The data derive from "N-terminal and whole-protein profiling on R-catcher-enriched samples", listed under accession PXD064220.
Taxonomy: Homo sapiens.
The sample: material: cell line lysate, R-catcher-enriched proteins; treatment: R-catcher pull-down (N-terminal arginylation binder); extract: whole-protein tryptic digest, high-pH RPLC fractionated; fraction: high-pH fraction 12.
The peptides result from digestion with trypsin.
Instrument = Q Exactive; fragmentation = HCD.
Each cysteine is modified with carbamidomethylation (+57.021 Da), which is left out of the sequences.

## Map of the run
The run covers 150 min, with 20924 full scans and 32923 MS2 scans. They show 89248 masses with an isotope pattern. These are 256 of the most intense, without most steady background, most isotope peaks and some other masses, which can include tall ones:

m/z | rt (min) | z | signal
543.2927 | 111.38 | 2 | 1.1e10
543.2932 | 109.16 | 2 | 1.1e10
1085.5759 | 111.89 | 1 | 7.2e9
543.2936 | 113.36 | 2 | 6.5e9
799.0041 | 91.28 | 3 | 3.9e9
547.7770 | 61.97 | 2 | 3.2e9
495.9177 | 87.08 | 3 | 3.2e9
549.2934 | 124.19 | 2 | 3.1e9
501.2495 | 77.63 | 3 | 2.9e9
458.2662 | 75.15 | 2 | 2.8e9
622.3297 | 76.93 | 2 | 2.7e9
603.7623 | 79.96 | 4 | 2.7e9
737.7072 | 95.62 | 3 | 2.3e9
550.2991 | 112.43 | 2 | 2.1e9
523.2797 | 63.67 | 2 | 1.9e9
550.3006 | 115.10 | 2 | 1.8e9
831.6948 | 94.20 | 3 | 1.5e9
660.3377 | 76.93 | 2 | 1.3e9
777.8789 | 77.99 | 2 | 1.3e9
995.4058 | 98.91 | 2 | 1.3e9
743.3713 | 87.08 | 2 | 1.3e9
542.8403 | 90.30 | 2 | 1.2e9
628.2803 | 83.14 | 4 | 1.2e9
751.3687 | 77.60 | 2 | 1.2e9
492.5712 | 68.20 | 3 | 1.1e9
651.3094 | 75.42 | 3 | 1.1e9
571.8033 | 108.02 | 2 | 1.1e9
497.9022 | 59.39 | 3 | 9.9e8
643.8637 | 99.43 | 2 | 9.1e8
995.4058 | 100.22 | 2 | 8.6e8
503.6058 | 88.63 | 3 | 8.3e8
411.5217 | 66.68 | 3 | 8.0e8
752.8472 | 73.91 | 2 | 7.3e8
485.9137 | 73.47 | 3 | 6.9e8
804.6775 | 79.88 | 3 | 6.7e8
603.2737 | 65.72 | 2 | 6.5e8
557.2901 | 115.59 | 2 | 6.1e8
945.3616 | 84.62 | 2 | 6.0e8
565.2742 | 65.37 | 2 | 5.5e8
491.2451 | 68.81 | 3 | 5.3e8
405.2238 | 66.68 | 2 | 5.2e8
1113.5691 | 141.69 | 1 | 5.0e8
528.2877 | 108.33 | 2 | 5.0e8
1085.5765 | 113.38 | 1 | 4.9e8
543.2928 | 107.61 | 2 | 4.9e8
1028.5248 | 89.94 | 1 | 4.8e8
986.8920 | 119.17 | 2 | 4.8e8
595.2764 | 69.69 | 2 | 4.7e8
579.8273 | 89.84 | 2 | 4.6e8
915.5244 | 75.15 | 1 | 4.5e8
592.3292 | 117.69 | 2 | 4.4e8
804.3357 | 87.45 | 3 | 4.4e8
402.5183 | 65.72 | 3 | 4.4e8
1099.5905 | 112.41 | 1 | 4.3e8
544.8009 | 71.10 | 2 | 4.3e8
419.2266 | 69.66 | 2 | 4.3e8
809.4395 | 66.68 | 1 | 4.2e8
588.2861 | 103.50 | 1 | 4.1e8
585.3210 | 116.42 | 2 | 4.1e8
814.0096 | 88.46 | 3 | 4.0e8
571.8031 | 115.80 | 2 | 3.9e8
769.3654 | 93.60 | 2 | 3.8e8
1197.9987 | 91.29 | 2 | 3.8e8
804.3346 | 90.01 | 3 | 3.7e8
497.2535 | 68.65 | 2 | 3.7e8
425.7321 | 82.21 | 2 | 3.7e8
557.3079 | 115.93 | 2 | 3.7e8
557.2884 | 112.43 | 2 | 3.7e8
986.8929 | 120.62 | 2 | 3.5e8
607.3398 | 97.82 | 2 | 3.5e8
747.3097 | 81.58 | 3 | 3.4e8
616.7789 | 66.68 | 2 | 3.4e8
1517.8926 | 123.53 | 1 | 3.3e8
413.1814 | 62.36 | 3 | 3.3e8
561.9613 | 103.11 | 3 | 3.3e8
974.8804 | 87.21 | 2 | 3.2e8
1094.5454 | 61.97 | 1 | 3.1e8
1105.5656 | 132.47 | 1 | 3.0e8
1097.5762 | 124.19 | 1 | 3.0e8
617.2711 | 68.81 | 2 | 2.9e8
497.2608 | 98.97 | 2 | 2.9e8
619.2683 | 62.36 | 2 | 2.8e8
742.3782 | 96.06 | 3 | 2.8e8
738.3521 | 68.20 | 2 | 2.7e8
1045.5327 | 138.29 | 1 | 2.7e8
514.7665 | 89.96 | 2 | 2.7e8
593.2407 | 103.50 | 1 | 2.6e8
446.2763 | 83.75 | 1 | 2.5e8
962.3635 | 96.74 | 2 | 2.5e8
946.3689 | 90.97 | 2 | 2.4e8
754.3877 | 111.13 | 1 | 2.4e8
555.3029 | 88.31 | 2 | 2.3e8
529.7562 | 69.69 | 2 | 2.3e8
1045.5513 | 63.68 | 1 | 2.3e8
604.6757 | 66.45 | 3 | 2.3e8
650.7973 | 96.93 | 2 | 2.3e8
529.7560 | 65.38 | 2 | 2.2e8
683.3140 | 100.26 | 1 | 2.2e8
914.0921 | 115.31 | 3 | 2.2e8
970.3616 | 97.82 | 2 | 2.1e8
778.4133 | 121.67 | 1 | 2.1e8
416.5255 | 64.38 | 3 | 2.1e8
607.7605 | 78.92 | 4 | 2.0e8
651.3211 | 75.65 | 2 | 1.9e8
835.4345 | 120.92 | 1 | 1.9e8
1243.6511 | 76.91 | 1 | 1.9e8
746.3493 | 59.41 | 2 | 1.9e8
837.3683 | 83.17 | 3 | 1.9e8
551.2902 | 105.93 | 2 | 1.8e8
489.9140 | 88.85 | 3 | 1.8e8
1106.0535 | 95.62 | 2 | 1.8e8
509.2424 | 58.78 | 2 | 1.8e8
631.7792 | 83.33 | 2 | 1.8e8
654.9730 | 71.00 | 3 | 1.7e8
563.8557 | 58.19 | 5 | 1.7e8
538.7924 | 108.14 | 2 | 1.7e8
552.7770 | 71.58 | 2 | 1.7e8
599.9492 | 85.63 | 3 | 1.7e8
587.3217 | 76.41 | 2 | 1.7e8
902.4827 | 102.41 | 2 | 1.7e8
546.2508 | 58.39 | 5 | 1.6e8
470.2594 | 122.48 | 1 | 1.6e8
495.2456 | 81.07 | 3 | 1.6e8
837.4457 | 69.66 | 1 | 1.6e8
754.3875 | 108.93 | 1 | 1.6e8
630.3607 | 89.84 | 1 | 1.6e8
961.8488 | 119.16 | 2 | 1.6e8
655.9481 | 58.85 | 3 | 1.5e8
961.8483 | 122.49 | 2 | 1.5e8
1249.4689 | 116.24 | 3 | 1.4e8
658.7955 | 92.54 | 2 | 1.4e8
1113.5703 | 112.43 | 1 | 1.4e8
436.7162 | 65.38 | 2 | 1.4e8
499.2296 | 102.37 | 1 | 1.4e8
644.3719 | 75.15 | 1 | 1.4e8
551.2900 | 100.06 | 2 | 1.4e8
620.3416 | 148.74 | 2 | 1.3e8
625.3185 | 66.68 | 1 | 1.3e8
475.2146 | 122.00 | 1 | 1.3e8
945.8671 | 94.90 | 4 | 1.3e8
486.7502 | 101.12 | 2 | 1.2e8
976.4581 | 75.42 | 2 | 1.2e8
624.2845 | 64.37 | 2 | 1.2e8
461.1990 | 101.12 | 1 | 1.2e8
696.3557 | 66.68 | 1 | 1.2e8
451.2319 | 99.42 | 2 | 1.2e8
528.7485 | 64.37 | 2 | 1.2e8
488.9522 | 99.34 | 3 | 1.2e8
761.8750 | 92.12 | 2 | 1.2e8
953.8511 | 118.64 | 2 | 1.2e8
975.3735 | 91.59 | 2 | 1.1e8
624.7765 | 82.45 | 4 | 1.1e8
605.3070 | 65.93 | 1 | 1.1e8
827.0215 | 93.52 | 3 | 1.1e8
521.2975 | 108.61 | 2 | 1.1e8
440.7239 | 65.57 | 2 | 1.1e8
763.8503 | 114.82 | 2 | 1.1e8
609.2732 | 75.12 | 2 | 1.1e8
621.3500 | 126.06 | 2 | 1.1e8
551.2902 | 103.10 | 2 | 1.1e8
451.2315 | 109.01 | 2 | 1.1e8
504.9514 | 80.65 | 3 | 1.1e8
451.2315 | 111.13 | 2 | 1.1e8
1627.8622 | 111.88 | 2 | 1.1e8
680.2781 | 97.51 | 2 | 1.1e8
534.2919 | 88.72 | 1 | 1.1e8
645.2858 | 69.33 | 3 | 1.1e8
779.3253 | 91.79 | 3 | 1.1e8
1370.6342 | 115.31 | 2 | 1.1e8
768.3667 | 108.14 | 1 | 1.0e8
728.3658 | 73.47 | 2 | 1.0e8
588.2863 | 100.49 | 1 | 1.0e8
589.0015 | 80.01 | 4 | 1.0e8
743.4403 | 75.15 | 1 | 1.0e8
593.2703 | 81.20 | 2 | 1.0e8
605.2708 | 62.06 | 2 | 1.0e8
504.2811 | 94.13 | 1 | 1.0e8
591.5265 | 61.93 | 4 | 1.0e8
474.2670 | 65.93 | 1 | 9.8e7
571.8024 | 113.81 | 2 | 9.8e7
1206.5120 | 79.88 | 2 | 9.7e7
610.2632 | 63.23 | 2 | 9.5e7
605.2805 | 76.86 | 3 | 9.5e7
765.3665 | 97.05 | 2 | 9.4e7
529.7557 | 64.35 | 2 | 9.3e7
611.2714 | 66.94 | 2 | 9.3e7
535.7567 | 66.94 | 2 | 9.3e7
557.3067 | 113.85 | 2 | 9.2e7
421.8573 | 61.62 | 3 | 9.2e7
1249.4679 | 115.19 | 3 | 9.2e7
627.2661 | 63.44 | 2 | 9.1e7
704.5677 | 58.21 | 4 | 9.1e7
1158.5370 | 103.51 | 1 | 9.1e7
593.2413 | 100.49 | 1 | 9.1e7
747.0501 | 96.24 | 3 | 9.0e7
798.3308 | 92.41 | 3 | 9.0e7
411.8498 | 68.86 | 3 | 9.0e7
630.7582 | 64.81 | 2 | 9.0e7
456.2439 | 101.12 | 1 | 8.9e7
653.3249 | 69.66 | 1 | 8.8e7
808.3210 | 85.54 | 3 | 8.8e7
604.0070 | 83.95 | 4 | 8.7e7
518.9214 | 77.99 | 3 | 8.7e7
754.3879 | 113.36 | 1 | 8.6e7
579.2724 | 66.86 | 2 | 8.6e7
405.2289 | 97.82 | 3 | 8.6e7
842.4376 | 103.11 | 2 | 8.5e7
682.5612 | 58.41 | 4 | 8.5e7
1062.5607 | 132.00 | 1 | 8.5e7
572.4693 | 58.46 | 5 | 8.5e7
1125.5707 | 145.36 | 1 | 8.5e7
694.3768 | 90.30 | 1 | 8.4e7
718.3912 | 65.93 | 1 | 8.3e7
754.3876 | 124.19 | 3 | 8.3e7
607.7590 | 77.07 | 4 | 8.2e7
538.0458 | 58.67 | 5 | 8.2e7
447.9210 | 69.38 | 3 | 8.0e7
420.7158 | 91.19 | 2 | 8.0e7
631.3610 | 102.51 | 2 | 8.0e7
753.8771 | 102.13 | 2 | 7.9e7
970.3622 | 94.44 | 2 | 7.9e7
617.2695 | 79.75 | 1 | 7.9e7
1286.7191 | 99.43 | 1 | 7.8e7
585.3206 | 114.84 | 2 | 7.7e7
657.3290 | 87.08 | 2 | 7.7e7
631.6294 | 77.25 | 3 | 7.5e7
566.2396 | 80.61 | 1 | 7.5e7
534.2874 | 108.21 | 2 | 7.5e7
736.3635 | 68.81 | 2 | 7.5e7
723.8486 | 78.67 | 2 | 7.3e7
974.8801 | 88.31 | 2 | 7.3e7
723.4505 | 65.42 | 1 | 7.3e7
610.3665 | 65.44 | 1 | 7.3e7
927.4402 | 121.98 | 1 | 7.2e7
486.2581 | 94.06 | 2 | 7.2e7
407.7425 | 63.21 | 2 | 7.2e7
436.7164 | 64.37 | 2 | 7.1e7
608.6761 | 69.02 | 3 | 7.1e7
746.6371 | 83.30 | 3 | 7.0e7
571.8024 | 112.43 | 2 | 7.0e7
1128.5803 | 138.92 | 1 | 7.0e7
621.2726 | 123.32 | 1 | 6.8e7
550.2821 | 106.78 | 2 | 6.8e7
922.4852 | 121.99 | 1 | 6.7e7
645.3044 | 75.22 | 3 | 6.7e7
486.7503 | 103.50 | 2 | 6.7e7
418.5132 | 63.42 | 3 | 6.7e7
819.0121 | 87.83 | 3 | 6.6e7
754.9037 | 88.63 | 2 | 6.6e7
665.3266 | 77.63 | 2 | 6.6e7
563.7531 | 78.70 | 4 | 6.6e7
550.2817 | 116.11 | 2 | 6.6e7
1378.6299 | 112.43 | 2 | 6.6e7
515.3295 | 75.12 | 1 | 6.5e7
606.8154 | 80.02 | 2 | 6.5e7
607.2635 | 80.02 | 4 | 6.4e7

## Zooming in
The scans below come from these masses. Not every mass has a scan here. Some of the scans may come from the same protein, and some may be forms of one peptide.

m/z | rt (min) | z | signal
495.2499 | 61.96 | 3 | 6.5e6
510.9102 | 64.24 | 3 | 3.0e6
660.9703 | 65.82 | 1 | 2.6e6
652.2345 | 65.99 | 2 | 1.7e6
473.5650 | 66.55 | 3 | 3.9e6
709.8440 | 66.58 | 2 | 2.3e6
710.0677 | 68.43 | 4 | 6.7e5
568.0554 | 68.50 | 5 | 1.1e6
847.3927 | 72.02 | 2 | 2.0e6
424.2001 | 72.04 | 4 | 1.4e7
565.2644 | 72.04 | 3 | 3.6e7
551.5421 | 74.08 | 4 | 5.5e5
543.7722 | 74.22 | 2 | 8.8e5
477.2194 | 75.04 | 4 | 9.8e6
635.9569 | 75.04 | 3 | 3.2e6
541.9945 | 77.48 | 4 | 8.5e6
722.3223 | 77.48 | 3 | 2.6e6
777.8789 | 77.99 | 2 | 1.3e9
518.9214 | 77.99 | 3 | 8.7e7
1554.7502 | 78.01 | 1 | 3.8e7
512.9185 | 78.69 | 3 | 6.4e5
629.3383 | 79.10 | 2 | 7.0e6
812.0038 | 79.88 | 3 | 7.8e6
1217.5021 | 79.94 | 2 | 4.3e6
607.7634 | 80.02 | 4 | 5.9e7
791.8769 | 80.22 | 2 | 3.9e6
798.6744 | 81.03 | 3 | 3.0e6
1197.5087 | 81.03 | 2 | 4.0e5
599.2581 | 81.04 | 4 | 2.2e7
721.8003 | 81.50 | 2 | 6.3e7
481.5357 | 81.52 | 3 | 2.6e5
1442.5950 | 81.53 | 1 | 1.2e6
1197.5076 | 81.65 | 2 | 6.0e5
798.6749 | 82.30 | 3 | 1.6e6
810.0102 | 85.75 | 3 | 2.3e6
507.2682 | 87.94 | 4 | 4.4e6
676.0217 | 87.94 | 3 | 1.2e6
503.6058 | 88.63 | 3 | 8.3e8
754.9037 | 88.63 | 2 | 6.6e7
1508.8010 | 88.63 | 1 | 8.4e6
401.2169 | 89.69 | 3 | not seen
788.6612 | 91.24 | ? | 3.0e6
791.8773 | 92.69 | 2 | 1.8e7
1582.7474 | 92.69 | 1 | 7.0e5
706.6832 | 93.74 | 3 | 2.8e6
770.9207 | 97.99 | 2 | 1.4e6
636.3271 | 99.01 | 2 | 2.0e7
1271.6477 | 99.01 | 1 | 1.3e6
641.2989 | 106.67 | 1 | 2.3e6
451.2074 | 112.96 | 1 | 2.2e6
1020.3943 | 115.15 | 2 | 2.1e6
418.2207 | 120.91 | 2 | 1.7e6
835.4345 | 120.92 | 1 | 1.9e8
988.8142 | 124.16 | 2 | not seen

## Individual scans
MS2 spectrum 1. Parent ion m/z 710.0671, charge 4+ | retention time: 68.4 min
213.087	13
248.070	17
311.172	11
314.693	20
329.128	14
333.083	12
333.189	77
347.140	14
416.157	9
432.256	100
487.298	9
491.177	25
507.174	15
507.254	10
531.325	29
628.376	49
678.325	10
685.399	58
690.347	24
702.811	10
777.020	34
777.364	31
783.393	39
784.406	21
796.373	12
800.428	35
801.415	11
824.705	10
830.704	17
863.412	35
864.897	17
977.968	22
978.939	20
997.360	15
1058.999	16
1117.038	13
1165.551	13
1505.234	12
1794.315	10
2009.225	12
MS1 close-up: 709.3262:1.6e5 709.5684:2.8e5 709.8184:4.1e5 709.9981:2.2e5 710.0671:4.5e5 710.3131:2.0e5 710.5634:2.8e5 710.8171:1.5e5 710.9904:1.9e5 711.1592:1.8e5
Putative peptide: CSVCPDYDLCSVCEGKGLHRGHTK at M+2, good
Peak assignments:
248.070,b2
329.128,b3-H2O
347.140,b3
491.177,int. PDYD
507.174,b4
690.347,y12 2+
777.020,y20 3+
783.393,y14 2+
863.412,y15 2+
1058.999,y18 2+

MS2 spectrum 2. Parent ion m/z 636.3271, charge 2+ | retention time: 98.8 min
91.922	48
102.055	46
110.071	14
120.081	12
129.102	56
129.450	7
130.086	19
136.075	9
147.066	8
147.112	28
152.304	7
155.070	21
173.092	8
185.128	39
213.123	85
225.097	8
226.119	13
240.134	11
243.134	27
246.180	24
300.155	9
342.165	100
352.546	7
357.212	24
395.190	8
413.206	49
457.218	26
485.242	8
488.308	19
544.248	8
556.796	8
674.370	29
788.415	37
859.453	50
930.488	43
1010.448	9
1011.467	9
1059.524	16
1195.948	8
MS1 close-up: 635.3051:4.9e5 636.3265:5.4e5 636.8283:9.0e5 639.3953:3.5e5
Putative peptide: (+27.99)-ALEAANGELEVK, good
Peak assignments:
102.055,E immonium
129.102,y1-H2O
130.086,y1-NH3
147.112,y1
185.128,a2
213.123,b2
243.134,int. LE
246.180,y2
300.155,int. GEL
342.165,b3
357.212,y3-H2O
395.190,b4-H2O
413.206,b4
488.308,y4
674.370,y6
788.415,y7
859.453,y8
930.488,y9
1059.524,y10

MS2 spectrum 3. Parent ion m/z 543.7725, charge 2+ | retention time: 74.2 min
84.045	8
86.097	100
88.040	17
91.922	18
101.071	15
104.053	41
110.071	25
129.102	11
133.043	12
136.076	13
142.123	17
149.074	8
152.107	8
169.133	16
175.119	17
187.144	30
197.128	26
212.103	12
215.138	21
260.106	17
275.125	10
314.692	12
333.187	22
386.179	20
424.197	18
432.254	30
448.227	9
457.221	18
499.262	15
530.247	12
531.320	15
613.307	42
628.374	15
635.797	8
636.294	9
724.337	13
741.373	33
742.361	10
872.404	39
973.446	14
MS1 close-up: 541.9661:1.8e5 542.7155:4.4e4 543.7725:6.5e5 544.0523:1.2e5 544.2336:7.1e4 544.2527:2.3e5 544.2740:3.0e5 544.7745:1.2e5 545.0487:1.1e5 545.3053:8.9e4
Putative peptide: LTMQNLND(-18.01)R, fair; ITMQNLND(-18.01)R, speculative
Peak assignments for the leading candidate:
84.045,Q-NH3 immonium
86.097,L/I immonium
101.071,Q immonium
104.053,M immonium
175.119,y1
187.144,a2
197.128,b2-H2O
215.138,b2
260.106,int. MQ
386.179,y3
499.262,y4
613.307,y5
724.337,y6-NH3
741.373,y6
872.404,y7
973.446,y8

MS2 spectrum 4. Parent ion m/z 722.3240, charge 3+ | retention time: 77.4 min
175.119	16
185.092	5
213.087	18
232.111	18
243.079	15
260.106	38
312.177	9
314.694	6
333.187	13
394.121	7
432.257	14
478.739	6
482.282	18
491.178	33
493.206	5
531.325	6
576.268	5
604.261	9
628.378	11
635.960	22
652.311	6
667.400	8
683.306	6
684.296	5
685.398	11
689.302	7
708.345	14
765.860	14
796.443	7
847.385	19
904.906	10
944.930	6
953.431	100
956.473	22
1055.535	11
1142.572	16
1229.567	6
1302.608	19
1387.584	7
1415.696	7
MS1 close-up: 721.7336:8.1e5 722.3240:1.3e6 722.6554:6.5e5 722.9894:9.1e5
Putative peptide: VCPDYDLCSVCEGKGLHR, firm
Peak assignments:
175.119,y1
185.092,int. PD-CO
213.087,int. PD
232.111,a2
260.106,b2
312.177,y2
394.121,int. DYD
478.739,y8 2+
482.282,y4
491.178,int. PDYD
604.261,int. PDYDL
635.960,y16 3+
667.400,y6
689.302,y17 3+
708.345,y12 2+
765.860,y13 2+
796.443,y7
847.385,y14 2+
904.906,y15 2+
953.431,y16 2+
956.473,y8
1055.535,y9
1142.572,y10
1302.608,y11
1415.696,y12

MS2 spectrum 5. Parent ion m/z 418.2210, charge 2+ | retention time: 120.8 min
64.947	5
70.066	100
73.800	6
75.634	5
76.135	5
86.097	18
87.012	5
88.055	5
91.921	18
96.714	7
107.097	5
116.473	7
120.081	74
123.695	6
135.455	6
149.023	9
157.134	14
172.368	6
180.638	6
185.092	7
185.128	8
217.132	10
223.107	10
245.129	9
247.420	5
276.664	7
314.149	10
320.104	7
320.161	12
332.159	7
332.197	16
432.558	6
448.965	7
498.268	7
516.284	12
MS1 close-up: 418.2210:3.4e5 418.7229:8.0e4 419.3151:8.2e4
Putative peptide: LAFPSPFG, good
Peak assignments:
70.066,P immonium
86.097,L/I immonium
120.081,F immonium
157.134,a2
185.092,int. PS
185.128,b2
217.132,int. FP-CO
223.107,y2
245.129,int. FP
314.149,int. FPS-H2O
320.161,y3
332.159,int. FPS
332.197,b3
498.268,b5-H2O
516.284,b5

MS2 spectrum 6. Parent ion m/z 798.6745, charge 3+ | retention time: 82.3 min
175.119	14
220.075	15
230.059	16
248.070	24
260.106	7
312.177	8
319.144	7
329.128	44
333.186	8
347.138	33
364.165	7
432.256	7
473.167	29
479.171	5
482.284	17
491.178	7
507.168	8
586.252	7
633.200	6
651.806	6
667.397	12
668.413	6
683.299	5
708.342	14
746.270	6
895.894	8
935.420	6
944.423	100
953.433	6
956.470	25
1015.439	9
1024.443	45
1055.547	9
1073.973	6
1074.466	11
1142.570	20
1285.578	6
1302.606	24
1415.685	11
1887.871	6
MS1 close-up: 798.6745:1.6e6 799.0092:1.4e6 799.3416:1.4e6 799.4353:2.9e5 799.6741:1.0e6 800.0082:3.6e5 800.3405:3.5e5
Putative peptide: CSVCPDYD(-18.01)LCSVCEGKGLHR, tentative; CSVCPD(-18.01)YDLCSVCEGKGLHR, tentative
Peak assignments for the leading candidate:
175.119,y1
220.075,a2
230.059,b2-H2O
248.070,b2
260.106,int. VC
312.177,y2
319.144,a3
329.128,b3-H2O
347.138,b3
473.167,int. PDYD(-18.01)
479.171,a4
482.284,y4
507.168,b4
586.252,int. PDYD(-18.01)L
651.806,y11 2+
667.397,y6
683.299,y17 3+
708.342,y12 2+
895.894,y15 2+
935.420,y16-H2O 2+
944.423,y16 2+
956.470,y8
1015.439,y17-H2O 2+
1024.443,y17 2+
1055.547,y9
1073.973,y18 2+
1074.466,y18 2+ isotope
1142.570,y10
1285.578,y11-NH3
1302.606,y11
1415.685,y12

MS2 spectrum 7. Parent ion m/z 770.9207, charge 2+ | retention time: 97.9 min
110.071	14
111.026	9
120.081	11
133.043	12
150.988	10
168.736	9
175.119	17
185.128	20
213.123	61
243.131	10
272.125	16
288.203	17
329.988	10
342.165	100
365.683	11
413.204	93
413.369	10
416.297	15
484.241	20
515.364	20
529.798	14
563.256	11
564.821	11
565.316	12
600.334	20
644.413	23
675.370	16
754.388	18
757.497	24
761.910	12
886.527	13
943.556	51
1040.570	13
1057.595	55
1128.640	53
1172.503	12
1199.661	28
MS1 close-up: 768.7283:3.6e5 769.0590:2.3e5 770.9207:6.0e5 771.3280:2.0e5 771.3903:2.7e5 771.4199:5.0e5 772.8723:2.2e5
Relative to scan 2, the neutral mass is about 269.19 Da heavier. The peaks in common include that scan's b2, b3 and b4. Shifted by that mass: scan 2's y1 to 416.297 (y3 here), y2 to 515.364 (y4 here), y4 to 757.497 (y6 here), y6 to 943.556 (y8 here), y7 to 1057.595 (y9 here).
Putative peptide: (+27.99)-ALEAANGELEVKIR, good
Peak assignments:
175.119,y1
185.128,a2
213.123,b2
272.125,int. EAA
288.203,y2
342.165,b3
413.204,b4
416.297,y3
484.241,b5
515.364,y4
564.821,y10 2+
600.334,y11 2+
644.413,y5
757.497,y6
761.910,precursor-H2O 2+
886.527,y7
943.556,y8
1040.570,y9-NH3
1057.595,y9
1128.640,y10
1199.661,y11

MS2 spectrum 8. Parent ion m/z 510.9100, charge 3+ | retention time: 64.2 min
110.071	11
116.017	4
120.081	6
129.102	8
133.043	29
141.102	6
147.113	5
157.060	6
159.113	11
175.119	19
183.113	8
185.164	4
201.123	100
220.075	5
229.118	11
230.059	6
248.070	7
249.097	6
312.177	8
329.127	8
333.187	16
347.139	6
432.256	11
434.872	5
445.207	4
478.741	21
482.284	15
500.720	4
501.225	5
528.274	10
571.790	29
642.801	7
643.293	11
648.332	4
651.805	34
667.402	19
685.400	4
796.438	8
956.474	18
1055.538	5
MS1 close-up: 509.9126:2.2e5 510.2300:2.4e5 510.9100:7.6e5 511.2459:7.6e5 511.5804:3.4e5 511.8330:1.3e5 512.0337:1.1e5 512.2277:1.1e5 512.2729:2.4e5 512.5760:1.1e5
Compared with scan 4, the neutral mass is about 634.24 Da lighter. The peaks in common include scan 4's y1, y2, y4, y6, y7, y8, y8 2+ and y9.
Putative peptide: DLCSVCEGKGLHR, firm
Peak assignments:
110.071,H immonium
133.043,C(cam) immonium
175.119,y1
201.123,a2
220.075,int. CS-CO
229.118,b2
230.059,int. CS-H2O
248.070,int. CS
312.177,y2
329.127,int. CSV-H2O
347.139,int. CSV
434.872,y11 3+
478.741,y8 2+
482.284,y4
528.274,y9 2+
571.790,y10 2+
642.801,y11-H2O 2+
643.293,y11-NH3 2+
651.805,y11 2+
667.402,y6
796.438,y7
956.474,y8
1055.538,y9

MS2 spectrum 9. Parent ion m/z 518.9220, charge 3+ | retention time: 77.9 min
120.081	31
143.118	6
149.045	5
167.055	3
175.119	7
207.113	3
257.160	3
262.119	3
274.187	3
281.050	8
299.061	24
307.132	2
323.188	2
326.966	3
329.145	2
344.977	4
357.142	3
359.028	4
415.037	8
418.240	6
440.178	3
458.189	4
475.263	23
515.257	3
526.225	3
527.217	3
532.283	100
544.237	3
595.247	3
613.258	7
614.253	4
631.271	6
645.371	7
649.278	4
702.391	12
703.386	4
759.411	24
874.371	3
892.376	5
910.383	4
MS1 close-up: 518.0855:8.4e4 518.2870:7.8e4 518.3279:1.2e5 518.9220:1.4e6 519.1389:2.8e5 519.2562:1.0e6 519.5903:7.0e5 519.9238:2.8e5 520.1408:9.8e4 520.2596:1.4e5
Putative peptide: QSSATSSFGGLGGGSVR, firm
Peak assignments:
120.081,F immonium
175.119,y1
257.160,y2-NH3
262.119,int. FGG
274.187,y2
323.188,y7 2+
357.142,b4-NH3
418.240,y4
458.189,b5-NH3
475.263,y5
515.257,y6-NH3
532.283,y6
544.237,b6-H2O
631.271,b7-H2O
645.371,y7
649.278,b7
702.391,y8
759.411,y9
892.376,b10-H2O
910.383,b10

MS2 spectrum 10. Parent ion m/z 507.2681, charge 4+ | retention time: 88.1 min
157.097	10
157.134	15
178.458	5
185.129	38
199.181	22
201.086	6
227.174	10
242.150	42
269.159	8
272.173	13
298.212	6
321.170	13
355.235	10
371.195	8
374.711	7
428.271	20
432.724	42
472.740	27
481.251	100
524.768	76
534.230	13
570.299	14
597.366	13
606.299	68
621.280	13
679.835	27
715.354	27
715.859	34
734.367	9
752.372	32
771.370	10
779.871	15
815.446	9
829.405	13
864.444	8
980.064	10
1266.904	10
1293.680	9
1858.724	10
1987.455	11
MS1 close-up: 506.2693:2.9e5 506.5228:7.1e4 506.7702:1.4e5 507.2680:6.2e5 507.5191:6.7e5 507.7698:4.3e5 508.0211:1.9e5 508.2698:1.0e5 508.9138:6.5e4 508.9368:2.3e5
Putative peptide: LLAAVEAFYSPPSHDRPR, firm
Peak assignments:
157.134,int. LA-CO
185.129,int. LA
199.181,a2
201.086,int. EA
227.174,b2
242.150,int. AAV
272.173,y2
298.212,b3
321.170,y8 3+
355.235,int. LAAV
371.195,int. AAVE
428.271,y3
432.724,y7 2+
472.740,y8-NH3 2+
481.251,y8 2+
524.768,y9 2+
534.230,int. PPSHD
597.366,b6
606.299,y10 2+
679.835,y11 2+
715.354,y12 2+
715.859,y12 2+ isotope
771.370,y13-NH3 2+
779.871,y13 2+
829.405,y14 2+
864.444,y7

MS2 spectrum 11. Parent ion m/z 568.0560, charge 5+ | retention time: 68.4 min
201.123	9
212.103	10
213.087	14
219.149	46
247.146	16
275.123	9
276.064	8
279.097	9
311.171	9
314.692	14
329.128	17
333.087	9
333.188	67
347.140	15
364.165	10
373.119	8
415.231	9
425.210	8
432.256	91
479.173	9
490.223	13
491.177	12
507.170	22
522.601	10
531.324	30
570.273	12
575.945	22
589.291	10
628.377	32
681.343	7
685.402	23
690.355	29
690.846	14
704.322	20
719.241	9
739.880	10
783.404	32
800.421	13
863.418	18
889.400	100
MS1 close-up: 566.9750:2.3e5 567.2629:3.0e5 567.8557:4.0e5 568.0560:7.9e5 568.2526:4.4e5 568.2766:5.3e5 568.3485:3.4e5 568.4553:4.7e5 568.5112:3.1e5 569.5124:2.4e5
Putative peptide: CSVCPDYDLCSVCEGKGLHRGHTK at M+1, good
Peak assignments:
329.128,b3-H2O
347.140,b3
373.119,int. CPD
425.210,y4-NH3
479.173,a4
491.177,int. PDYD
507.170,b4
522.601,y14 3+
575.945,y15 3+
681.343,y12-H2O 2+
690.355,y12 2+
719.241,b6
739.880,y13 2+
783.404,y14 2+
863.418,y15 2+

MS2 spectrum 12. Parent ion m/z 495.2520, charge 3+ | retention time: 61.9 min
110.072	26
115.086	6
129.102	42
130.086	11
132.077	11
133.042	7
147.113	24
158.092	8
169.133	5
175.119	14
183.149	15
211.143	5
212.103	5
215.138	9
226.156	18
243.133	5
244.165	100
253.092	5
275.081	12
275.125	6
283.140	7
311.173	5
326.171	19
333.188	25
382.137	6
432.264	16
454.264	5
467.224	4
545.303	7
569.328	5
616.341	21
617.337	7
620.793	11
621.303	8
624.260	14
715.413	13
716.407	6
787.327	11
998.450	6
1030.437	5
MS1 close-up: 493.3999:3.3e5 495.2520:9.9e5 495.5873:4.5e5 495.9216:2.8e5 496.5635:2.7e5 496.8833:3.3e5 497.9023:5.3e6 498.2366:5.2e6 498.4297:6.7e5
Putative peptide: LEDHEYKPLDPK, good
Peak assignments:
110.072,H immonium
129.102,y1-H2O
130.086,y1-NH3
147.113,y1
183.149,int. PL-CO
211.143,int. PL
215.138,a2
226.156,y2-H2O
243.133,b2
244.165,y2
253.092,int. DH
326.171,int. PLD
382.137,int. EDH
454.264,y4-H2O
569.328,y5
620.793,b10 2+
624.260,b5
787.327,b6

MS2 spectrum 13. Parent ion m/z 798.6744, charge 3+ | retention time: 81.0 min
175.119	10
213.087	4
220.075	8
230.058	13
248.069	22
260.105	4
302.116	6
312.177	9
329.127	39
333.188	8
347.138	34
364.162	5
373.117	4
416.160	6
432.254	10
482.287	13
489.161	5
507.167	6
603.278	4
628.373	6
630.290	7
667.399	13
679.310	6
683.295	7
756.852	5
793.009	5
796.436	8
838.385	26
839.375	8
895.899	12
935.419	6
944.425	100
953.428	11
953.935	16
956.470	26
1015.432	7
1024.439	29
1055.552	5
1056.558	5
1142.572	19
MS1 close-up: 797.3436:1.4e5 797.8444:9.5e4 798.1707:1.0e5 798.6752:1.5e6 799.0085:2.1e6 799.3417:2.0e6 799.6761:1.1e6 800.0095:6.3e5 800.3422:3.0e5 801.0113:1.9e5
Relative to scan 4, the neutral mass is about 229.05 Da heavier. The peaks in common include scan 4's y1, y2, y4, y6, y7, y8 and y10.
Putative peptide: CSVCPDYD(-18.01)LCSVCEGKGLHR, good
Peak assignments:
175.119,y1
213.087,int. PD
220.075,a2
230.058,b2-H2O
248.069,b2
260.105,int. VC
312.177,y2
329.127,b3-H2O
347.138,b3
373.117,int. CPD
482.287,y4
489.161,b4-H2O
507.167,b4
667.399,y6
683.295,y17 3+
756.852,y13 2+
796.436,y7
838.385,y14 2+
895.899,y15 2+
935.419,y16-H2O 2+
944.425,y16 2+
956.470,y8
1015.432,y17-H2O 2+
1024.439,y17 2+
1142.572,y10

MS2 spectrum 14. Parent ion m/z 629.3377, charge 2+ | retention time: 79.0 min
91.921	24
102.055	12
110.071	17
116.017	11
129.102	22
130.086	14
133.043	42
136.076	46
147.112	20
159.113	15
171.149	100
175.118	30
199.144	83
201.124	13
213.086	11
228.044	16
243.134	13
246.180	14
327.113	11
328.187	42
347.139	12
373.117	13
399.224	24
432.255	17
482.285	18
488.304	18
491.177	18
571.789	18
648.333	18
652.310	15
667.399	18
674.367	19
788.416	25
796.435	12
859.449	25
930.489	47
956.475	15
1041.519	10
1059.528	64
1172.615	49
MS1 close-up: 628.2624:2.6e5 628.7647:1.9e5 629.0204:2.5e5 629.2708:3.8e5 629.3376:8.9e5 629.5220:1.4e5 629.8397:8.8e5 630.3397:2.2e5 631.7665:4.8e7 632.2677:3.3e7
Putative peptide: no confident match

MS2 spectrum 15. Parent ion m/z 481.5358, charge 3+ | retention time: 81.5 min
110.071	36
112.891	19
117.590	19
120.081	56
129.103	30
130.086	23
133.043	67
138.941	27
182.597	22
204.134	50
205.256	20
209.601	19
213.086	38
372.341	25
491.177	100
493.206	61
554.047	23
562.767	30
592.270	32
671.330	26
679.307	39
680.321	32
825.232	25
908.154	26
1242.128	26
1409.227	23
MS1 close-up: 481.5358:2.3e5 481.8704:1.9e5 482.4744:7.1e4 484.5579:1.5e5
Putative peptide: PDYDLCSVCEGK, firm
Peak assignments:
129.103,y1-H2O
130.086,y1-NH3
133.043,C(cam) immonium
204.134,y2
213.086,b2
491.177,b4
493.206,y4
592.270,y5
679.307,y6

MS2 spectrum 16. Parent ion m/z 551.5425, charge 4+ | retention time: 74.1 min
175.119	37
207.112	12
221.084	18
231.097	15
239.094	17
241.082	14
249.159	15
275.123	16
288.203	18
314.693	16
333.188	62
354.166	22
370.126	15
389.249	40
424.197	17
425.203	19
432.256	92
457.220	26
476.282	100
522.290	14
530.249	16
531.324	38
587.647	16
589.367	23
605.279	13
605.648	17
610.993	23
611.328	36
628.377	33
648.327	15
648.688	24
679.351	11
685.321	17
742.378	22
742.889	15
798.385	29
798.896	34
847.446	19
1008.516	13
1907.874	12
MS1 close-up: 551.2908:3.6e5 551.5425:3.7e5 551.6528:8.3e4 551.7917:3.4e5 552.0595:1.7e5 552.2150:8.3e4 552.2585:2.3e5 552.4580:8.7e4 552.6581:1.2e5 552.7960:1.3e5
Putative peptide: EELAYLKKNHEEEISTLR at M+1, good
Peak assignments:
175.119,y1
231.097,a2
241.082,b2-H2O
288.203,y2
354.166,b3-H2O
389.249,y3
425.203,b4-H2O
476.282,y4
589.367,y5
610.993,y15 3+
611.328,y15 3+ isotope
648.688,y16 3+
798.385,b13-H2O 2+
847.446,b7

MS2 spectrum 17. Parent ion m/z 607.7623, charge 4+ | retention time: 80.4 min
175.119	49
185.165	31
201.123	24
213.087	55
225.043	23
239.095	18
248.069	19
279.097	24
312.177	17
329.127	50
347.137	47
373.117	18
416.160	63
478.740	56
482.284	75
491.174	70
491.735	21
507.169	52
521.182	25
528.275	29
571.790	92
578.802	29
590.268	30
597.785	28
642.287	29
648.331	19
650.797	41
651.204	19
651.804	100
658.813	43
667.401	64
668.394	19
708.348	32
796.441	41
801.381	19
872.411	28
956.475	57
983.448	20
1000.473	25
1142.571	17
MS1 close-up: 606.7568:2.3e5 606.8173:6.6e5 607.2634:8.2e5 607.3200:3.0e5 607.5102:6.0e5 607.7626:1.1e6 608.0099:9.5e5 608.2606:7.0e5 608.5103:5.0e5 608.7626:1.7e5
Putative peptide: CSVCP(+15.99)DYDLCSVCEGKGLHR, speculative
Peak assignments:
175.119,y1
248.069,b2
279.097,int. DY
312.177,y2
329.127,b3-H2O
347.137,b3
478.740,y8 2+
482.284,y4
507.169,b4
528.275,y9 2+
571.790,y10 2+
651.804,y11 2+
667.401,y6
708.348,y12 2+
796.441,y7
956.475,y8
1142.571,y10

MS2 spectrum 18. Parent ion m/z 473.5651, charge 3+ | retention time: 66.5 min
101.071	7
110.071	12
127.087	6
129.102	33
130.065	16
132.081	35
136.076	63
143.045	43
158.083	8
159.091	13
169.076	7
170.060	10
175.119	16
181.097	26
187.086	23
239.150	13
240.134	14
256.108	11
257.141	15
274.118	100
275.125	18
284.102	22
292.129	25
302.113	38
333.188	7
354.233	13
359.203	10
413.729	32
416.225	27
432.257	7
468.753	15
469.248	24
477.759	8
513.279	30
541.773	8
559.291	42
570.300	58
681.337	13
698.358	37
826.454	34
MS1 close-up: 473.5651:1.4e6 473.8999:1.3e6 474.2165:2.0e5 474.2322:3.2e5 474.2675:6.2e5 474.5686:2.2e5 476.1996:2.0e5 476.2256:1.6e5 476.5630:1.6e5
Putative peptide: DWYQKQGPGPSR, firm
Peak assignments:
101.071,Q immonium
136.076,Y immonium
159.091,W immonium
175.119,y1
257.141,y5 2+
274.118,a2
284.102,b2-H2O
292.129,int. YQ
302.113,b2
359.203,y3
413.729,y8 2+
416.225,y4
468.753,y9-H2O 2+
469.248,y9-NH3 2+
477.759,y9 2+
513.279,y5
559.291,y10 2+
570.300,y6
681.337,y7-NH3
698.358,y7
826.454,y8

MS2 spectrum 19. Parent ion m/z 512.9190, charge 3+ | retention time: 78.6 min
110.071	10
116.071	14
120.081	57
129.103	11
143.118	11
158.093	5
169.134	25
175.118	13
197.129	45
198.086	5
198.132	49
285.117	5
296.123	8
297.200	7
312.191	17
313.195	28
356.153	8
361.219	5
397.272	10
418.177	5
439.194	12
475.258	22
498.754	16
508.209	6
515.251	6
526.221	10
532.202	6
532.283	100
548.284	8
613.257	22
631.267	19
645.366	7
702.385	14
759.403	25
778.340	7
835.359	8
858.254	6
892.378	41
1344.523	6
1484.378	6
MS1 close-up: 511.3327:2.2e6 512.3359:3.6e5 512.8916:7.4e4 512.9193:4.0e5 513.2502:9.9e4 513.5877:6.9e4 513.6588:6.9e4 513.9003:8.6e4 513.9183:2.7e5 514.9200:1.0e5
Putative peptide: QS(-18.01)SATSSFGGLGGGSVR, speculative; QSS(-18.01)ATSSFGGLGGGSVR, speculative; QSSATS(-18.01)SFGGLGGGSVR, speculative
Peak assignments for the leading candidate:
120.081,F immonium
158.093,y1-NH3
175.118,y1
198.086,b2
285.117,b3
356.153,b4
361.219,y3
439.194,b5-H2O
475.258,y5
515.251,y6-NH3
526.221,b6-H2O
532.283,y6
613.257,b7-H2O
631.267,b7
645.366,y7
702.385,y8
759.403,y9
778.340,b8
835.359,b9
892.378,b10

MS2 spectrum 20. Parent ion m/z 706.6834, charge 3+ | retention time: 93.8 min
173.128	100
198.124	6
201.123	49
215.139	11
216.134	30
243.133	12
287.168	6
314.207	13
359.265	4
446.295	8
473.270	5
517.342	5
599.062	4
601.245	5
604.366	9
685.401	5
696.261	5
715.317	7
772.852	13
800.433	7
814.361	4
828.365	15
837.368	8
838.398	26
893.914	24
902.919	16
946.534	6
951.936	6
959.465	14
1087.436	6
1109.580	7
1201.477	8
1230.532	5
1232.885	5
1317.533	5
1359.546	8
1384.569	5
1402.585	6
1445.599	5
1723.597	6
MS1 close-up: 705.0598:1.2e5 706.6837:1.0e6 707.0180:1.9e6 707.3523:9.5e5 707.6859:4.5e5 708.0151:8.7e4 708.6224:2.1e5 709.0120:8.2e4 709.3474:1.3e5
Putative peptide: SLLEGQEDHYN(+0.98)NLSASKVL, tentative; SLLEGQEDHYNN(+0.98)LSASKVL, tentative
Peak assignments for the leading candidate:
173.128,a2
198.124,int. SK-H2O
201.123,b2
215.139,y4-NH3 2+
216.134,int. SK
243.133,int. LE
287.168,int. ASK
314.207,b3
359.265,y3
446.295,y4
604.366,y6
828.365,b15-NH3 2+
838.398,y15 2+
893.914,y16-H2O 2+
902.919,y16 2+
959.465,y17 2+
1109.580,y10
1384.569,b12-NH3

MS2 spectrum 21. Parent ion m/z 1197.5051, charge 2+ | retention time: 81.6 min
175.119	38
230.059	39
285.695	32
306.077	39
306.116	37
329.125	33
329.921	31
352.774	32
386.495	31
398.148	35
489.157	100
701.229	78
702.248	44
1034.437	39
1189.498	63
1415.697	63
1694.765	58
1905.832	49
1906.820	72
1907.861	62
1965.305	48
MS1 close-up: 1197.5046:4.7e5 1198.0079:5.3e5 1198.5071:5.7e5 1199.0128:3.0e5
Putative peptide: CS(-18.01)VCPDYDLCSVCEGKGLHR, speculative
Peak assignments:
175.119,y1
230.059,b2
329.125,b3
489.157,b4
701.229,b6
1415.697,y12
1905.832,y16
1906.820,y16 isotope

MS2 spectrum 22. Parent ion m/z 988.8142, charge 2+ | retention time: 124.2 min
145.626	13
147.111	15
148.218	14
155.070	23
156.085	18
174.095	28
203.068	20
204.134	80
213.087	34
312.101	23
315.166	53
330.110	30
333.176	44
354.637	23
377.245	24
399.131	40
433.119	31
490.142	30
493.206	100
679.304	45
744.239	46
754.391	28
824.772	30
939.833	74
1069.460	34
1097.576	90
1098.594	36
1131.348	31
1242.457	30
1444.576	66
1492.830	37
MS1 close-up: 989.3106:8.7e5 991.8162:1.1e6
Putative peptide: no peptide assigned

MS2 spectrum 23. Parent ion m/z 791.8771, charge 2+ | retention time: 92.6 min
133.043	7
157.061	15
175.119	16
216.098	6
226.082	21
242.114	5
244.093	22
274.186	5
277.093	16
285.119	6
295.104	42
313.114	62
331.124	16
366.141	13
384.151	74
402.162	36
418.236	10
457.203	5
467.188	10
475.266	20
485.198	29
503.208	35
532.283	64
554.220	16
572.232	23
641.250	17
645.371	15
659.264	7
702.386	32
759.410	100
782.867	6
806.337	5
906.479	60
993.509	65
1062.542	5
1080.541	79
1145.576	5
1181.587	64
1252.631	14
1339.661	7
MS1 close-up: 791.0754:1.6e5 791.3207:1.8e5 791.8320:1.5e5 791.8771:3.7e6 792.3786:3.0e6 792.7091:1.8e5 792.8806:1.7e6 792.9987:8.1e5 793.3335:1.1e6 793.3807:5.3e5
Relative to scan 9, this peptide measures about 28.00 Da heavier. Recurring here: that scan's y1, y2, y4, y5, y6, y7, y8 and y9.
Putative peptide: (+27.99)-QSSATSSFGGLGGGSVR, good
Peak assignments:
157.061,b1
175.119,y1
216.098,a2
226.082,b2-H2O
244.093,b2
274.186,y2
313.114,b3-H2O
331.124,b3
384.151,b4-H2O
402.162,b4
418.236,y4
475.266,y5
485.198,b5-H2O
503.208,b5
532.283,y6
572.232,b6-H2O
645.371,y7
659.264,b7-H2O
702.386,y8
759.410,y9
782.867,precursor-H2O 2+
806.337,b8-H2O
906.479,y10
993.509,y11
1080.541,y12
1181.587,y13
1252.631,y14
1339.661,y15

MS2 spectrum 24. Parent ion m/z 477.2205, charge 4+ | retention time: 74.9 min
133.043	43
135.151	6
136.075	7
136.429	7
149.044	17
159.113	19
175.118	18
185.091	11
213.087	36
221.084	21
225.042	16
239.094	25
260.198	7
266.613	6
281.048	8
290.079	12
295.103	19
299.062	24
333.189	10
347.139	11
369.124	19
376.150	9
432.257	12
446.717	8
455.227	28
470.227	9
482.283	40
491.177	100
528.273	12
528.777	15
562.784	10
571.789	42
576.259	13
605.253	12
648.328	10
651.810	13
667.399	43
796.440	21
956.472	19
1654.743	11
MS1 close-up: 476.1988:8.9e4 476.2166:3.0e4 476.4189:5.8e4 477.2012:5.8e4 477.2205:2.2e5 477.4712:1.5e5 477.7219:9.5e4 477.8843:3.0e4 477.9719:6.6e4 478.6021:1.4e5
Against scan 4, this peptide measures about 259.10 Da lighter. Recurring here: that scan's y1, y4, y6, y7 and y8.
Putative peptide: PDYDLCSVCEGKGLHR, firm
Peak assignments:
133.043,C(cam) immonium
136.075,Y immonium
175.118,y1
185.091,a2
213.087,b2
290.079,int. CE
347.139,int. CSV
376.150,b3
470.227,y8-NH3 2+
482.283,y4
491.177,b4
528.273,y9 2+
528.777,y9 2+ isotope
562.784,y10-H2O 2+
571.789,y10 2+
651.810,y11 2+
667.399,y6
796.440,y7
956.472,y8

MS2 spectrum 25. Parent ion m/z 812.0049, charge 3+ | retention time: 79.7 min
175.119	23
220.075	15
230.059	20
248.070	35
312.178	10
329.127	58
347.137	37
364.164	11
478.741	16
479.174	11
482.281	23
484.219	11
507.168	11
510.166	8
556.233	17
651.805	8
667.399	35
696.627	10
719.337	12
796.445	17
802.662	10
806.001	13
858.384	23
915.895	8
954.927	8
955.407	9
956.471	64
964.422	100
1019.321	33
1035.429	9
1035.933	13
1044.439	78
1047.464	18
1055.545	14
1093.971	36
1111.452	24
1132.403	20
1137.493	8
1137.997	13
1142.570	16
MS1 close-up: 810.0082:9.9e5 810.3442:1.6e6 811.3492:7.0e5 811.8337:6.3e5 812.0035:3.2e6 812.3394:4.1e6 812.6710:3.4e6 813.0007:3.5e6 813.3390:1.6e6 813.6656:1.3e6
Compared with scan 13, the neutral mass is about 39.99 Da heavier. Shared peaks include scan 13's b4, y1, y2, y4, y6, y7, y8 and y10. Shifted by that mass, divided by the ion's charge: that scan's y14 2+ to 858.384, y15 2+ to 915.895, y16 2+ to 964.422, y17 2+ to 1044.439, y17 3+ to 696.627.
Putative peptide: CSVCPDYDLCSVCEGKGLHR with a sodium ion in place of a proton (+21.982 Da); the site is not settled, good
Peak assignments:
175.119,y1
220.075,a2
230.059,b2-H2O
248.070,b2
312.178,y2
329.127,b3-H2O
347.137,b3
478.741,y8 2+
479.174,a4
482.281,y4
507.168,b4
651.805,y11 2+
667.399,y6
696.627,y17 3+
796.445,y7
806.001,precursor-H2O 3+
858.384,y14 2+
915.895,y15 2+
956.471,y8
964.422,y16 2+
1019.321,b8
1035.429,y17-H2O 2+
1035.933,y17-NH3 2+
1044.439,y17 2+
1055.545,y9
1093.971,y18 2+
1132.403,b9
1137.493,y19 2+
1137.997,y19 2+ isotope
1142.570,y10

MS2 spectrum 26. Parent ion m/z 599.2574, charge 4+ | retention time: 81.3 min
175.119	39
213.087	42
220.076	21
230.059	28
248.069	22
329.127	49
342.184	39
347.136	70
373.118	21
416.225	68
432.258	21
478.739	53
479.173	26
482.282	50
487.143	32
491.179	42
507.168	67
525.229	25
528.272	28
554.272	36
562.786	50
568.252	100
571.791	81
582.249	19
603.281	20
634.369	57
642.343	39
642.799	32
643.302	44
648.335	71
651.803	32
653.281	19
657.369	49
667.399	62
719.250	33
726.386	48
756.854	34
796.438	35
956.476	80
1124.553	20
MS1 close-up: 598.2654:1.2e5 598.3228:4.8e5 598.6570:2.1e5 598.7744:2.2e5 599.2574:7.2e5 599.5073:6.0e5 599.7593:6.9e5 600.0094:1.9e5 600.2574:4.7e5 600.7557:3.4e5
Putative peptide: none found

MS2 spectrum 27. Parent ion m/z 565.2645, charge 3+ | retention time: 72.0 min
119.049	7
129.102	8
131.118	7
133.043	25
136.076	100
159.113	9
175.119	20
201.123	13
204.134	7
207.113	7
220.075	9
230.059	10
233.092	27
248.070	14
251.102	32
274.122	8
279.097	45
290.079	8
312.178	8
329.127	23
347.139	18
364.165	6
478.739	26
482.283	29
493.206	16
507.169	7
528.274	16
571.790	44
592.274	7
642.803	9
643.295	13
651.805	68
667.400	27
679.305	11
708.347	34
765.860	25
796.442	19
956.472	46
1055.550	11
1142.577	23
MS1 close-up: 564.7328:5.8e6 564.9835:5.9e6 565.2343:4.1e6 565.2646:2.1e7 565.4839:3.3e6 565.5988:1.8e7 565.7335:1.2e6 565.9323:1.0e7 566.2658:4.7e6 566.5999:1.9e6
Compared with scan 8, this peptide measures about 163.06 Da heavier. Shared peaks include scan 8's y6, y7, y8, y8 2+, y9, y9 2+, y10 2+ and y11 2+.
Putative peptide: YDLCSVCEGKGLHR, firm
Peak assignments:
133.043,C(cam) immonium
136.076,Y immonium
175.119,y1
220.075,int. CS-CO
230.059,int. CS-H2O
248.070,int. CS
251.102,a2
274.122,int. LC
279.097,b2
290.079,int. CE
312.178,y2
329.127,int. CSV-H2O
347.139,int. CSV
478.739,y8 2+
482.283,y4
507.169,int. CSVC
528.274,y9 2+
571.790,y10 2+
642.803,y11-H2O 2+
643.295,y11-NH3 2+
651.805,y11 2+
667.400,y6
708.347,y12 2+
765.860,y13 2+
796.442,y7
956.472,y8
1055.550,y9
1142.577,y10

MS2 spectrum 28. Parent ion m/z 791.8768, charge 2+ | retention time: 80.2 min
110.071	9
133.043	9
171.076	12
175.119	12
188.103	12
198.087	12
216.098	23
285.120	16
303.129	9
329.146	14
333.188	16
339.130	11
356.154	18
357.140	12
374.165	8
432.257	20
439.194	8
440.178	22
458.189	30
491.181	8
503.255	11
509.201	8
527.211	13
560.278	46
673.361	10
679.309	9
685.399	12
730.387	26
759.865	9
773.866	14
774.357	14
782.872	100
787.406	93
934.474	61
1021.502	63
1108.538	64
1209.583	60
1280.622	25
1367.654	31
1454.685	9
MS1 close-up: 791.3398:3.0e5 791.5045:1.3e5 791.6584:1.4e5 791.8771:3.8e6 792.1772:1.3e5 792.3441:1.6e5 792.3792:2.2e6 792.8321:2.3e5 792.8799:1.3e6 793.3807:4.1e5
Relative to scan 9, the neutral mass is about 27.99 Da heavier. Recurring here: that scan's y1. Shifted by that mass: that scan's y5 to 503.255, y6 to 560.278, y7 to 673.361, y8 to 730.387, y9 to 787.406.
Putative peptide: QSSATSSFGGLGGGS(+27.99)VR, good
Peak assignments:
175.119,y1
188.103,a2
198.087,b2-H2O
216.098,b2
285.120,b3-H2O
303.129,b3
329.146,int. GGS(+27.99)V
356.154,b4-H2O
357.140,b4-NH3
374.165,b4
458.189,b5-NH3
503.255,y5
560.278,y6
673.361,y7
730.387,y8
782.872,precursor-H2O 2+
787.406,y9
934.474,y10
1021.502,y11
1108.538,y12
1209.583,y13
1280.622,y14
1367.654,y15
1454.685,y16

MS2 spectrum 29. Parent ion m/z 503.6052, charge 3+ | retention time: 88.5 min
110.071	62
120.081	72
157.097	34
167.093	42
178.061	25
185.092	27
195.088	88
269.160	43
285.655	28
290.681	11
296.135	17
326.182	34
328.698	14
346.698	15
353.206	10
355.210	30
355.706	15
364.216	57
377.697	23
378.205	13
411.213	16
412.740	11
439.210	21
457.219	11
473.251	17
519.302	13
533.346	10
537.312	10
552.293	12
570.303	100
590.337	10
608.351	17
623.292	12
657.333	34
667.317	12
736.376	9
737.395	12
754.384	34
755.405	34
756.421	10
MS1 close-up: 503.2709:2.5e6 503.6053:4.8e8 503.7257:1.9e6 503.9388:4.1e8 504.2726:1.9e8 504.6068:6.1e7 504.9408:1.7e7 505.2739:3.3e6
Putative peptide: GHTKLAFPSPFGHL, firm
Peak assignments:
110.071,H immonium
120.081,F immonium
157.097,int. PS-CO
167.093,a2
185.092,int. PS
195.088,b2
269.160,y2
285.655,y5 2+
296.135,b3
326.182,y3
377.697,y7 2+
439.210,int. PFGH
473.251,y4
519.302,b5-H2O
537.312,b5
570.303,y5
590.337,b6-H2O
608.351,b6
623.292,int. PSPFGH
657.333,y6
736.376,y7-H2O
754.384,y7

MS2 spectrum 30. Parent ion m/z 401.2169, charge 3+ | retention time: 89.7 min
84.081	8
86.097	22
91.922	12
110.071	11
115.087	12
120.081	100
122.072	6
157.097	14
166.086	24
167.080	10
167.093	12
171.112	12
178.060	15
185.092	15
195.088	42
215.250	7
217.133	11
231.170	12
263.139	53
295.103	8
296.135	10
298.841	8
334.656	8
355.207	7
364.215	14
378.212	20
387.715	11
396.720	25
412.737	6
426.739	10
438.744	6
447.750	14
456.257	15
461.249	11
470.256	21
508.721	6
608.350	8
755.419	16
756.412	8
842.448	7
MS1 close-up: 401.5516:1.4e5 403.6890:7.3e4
Compared with scan 29, the neutral mass is about 307.16 Da lighter. The peaks in common include that scan's b2, b3 and b6. Shifted by that mass: scan 29's y4 to 166.086 (y1 here), y5 to 263.139 (y2 here).
Putative peptide: GHTKLAFPSPF, firm
Peak assignments:
84.081,K-NH3 immonium
86.097,L/I immonium
110.071,H immonium
120.081,F immonium
157.097,int. PS-CO
166.086,y1
167.080,int. PS-H2O
167.093,a2
185.092,int. PS
195.088,b2
263.139,y2
296.135,b3
378.212,b7 2+
426.739,b8 2+
461.249,b9-H2O 2+
470.256,b9 2+
608.350,b6
755.419,b7

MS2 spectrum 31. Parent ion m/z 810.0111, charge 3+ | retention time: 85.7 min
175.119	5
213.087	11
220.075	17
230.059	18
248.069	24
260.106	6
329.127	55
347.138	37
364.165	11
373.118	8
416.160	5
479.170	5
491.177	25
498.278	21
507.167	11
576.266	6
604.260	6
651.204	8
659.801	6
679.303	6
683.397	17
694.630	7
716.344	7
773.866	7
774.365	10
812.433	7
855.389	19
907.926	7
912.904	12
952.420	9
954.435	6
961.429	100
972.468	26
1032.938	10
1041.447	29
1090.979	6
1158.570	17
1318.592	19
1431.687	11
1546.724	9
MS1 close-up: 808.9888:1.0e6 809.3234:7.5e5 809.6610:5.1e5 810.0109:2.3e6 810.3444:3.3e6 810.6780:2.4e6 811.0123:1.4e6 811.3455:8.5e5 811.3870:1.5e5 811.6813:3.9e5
Against scan 25, the neutral mass is about 5.98 Da lighter. The peaks in common include that scan's b2, b3, b4 and y1. Shifted by that mass, divided by the ion's charge: scan 25's y14 2+ to 855.389, y15 2+ to 912.904, y16 2+ to 961.429, y17 2+ to 1041.447, y17 3+ to 694.630.
Putative peptide: CSVCPDYDLCSVCEGKGLH(+15.99)R, fair
Peak assignments:
175.119,y1
213.087,int. PD
220.075,a2
230.059,b2-H2O
248.069,b2
260.106,int. VC
329.127,b3-H2O
347.138,b3
373.118,int. CPD
479.170,a4
491.177,int. PDYD
498.278,y4
507.167,b4
604.260,int. PDYDL
659.801,y11 2+
683.397,y6
694.630,y17 3+
716.344,y12 2+
773.866,y13 2+
774.365,y13 2+ isotope
812.433,y7
855.389,y14 2+
912.904,y15 2+
952.420,y16-H2O 2+
961.429,y16 2+
972.468,y8
1032.938,y17-NH3 2+
1041.447,y17 2+
1090.979,y18 2+
1158.570,y10
1318.592,y11
1431.687,y12
1546.724,y13

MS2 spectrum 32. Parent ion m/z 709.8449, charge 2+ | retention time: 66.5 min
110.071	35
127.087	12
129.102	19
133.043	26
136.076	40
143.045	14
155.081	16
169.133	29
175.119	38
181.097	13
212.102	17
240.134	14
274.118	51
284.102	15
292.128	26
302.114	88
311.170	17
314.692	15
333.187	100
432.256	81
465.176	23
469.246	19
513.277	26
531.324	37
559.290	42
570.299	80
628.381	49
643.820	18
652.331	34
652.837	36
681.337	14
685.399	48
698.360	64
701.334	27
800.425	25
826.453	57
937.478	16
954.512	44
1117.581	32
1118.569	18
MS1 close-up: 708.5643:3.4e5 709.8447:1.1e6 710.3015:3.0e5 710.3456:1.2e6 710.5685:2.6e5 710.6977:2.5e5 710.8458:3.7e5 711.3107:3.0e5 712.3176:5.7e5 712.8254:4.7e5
Same neutral mass as scan 18, at another charge and at about the same time. The peaks in common include that scan's b2, y1, y5, y6, y7, y8 and y10 2+.
Putative peptide: DWYQKQGPGPSR, firm
Peak assignments:
127.087,int. GP-CO
136.076,Y immonium
155.081,int. GP
175.119,y1
212.102,int. GPG
274.118,a2
284.102,b2-H2O
292.128,int. YQ
302.114,b2
465.176,b3
469.246,y9-NH3 2+
513.277,y5
559.290,y10 2+
570.299,y6
643.820,y11-NH3 2+
652.331,y11 2+
652.837,y11 2+ isotope
681.337,y7-NH3
698.360,y7
701.334,precursor-NH3 2+
826.453,y8
937.478,y9-NH3
954.512,y9
1117.581,y10

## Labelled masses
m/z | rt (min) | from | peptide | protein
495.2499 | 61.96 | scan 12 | LEDHEYKPLDPK | CHERP
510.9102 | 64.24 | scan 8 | DLCSVCEGKGLHR | SQSTM1
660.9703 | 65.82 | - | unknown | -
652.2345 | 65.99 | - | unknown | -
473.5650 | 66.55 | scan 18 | DWYQKQGPGPSR | KRT19 (or a close relative)
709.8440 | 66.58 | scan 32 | DWYQKQGPGPSR | KRT19 (or a close relative)
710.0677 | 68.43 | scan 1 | CSVCPDYDLCSVCEGKGLHRGHTK at M+2 | SQSTM1
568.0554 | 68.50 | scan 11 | CSVCPDYDLCSVCEGKGLHRGHTK at M+1 | SQSTM1
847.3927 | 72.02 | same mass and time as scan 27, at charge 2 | YDLCSVCEGKGLHR | SQSTM1
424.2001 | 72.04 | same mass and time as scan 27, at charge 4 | YDLCSVCEGKGLHR | SQSTM1
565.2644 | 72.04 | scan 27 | YDLCSVCEGKGLHR | SQSTM1
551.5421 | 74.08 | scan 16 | EELAYLKKNHEEEISTLR at M+1 | KRT19 (or a close relative)
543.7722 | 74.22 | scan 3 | LTMQNLND(-18.01)R (I or L uncertain) | KRT19 (or a close relative)
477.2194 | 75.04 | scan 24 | PDYDLCSVCEGKGLHR | SQSTM1
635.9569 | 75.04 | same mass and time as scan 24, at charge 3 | PDYDLCSVCEGKGLHR | SQSTM1
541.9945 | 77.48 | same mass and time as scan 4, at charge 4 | VCPDYDLCSVCEGKGLHR | SQSTM1
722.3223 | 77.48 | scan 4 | VCPDYDLCSVCEGKGLHR | SQSTM1
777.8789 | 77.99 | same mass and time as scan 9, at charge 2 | QSSATSSFGGLGGGSVR | KRT19 (or a close relative)
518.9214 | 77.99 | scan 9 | QSSATSSFGGLGGGSVR | KRT19 (or a close relative)
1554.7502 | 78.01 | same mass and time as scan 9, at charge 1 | QSSATSSFGGLGGGSVR | KRT19 (or a close relative)
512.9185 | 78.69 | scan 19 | QS(-18.01)SATSSFGGLGGGSVR (only a guess) | KRT19 (or a close relative), if the peptide is right
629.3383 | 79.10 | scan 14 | unknown | -
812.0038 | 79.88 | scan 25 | CSVCPDYDLCSVCEGKGLHR, carrying a sodium ion in place of a proton (+21.982 Da) at an undetermined site | SQSTM1
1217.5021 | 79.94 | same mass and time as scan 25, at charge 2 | CSVCPDYDLCSVCEGKGLHR + a sodium ion in place of a proton (+21.982 Da) (site open) | SQSTM1
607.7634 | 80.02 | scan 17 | CSVCP(+15.99)DYDLCSVCEGKGLHR (only a guess) | SQSTM1, if the peptide is right
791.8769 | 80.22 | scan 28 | QSSATSSFGGLGGGS(+27.99)VR | KRT19 (or a close relative)
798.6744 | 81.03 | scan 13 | CSVCPDYD(-18.01)LCSVCEGKGLHR | SQSTM1
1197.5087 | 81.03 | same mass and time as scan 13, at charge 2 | CSVCPDYD(-18.01)LCSVCEGKGLHR | SQSTM1
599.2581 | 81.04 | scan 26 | unknown | -
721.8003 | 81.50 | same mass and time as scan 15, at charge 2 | PDYDLCSVCEGK | SQSTM1
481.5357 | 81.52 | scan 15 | PDYDLCSVCEGK | SQSTM1
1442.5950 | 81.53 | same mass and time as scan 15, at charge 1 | PDYDLCSVCEGK | SQSTM1
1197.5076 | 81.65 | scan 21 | CS(-18.01)VCPDYDLCSVCEGKGLHR (only a guess) | SQSTM1, if the peptide is right
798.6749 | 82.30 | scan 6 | CSVCPDYD(-18.01)LCSVCEGKGLHR (site uncertain) | SQSTM1
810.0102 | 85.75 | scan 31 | CSVCPDYDLCSVCEGKGLH(+15.99)R (uncertain) | SQSTM1, if the peptide is right
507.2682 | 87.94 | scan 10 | LLAAVEAFYSPPSHDRPR | CHERP
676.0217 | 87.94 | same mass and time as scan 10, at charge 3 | LLAAVEAFYSPPSHDRPR | CHERP
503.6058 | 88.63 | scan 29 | GHTKLAFPSPFGHL | SQSTM1
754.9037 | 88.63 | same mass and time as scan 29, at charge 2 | GHTKLAFPSPFGHL | SQSTM1
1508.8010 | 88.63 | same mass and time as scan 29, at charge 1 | GHTKLAFPSPFGHL | SQSTM1
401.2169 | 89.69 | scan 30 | GHTKLAFPSPF | SQSTM1
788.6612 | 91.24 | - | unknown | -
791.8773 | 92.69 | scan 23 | (+27.99)-QSSATSSFGGLGGGSVR | KRT19 (or a close relative)
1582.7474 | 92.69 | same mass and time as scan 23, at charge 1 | (+27.99)-QSSATSSFGGLGGGSVR | KRT19 (or a close relative)
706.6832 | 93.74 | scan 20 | SLLEGQEDHYN(+0.98)NLSASKVL (site uncertain) | KRT19 (or a close relative)
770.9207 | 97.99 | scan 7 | (+27.99)-ALEAANGELEVKIR | KRT19 (or a close relative)
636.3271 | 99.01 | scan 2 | (+27.99)-ALEAANGELEVK | KRT19 (or a close relative)
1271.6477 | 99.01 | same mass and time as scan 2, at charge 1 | (+27.99)-ALEAANGELEVK | KRT19 (or a close relative)
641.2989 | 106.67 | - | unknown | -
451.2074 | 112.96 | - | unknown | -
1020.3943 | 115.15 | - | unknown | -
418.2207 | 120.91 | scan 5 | LAFPSPFG | SQSTM1
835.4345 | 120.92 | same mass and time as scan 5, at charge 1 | LAFPSPFG | SQSTM1
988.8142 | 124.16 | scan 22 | unknown | -

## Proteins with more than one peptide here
- Scans 1, 4, 5, 6, 8, 11, 13, 15, 24, 25, 27, 29 and 30: 10 peptides of Sequestosome-1 (SQSTM1, Q13501). These scans cover residues 142-175 of its 440 residues. Scans 17, 21 and 31 may belong here too.
- Scans 2, 3, 7, 9, 16, 18, 20, 23, 28 and 32: 7 peptides of Keratin, type I cytoskeletal 19 (KRT19, P08727). These scans cover residues 8-24, 82-90, 100-125, 209-226 and 382-400 of its 400 residues. 1 of the peptides could also come from a close relative. Scan 19 may belong here too.
- Scans 10 and 12: 2 peptides of Calcium homeostasis endoplasmic reticulum protein (CHERP, Q8IWX8). These scans cover residues 661-672 and 686-703 of its 916 residues.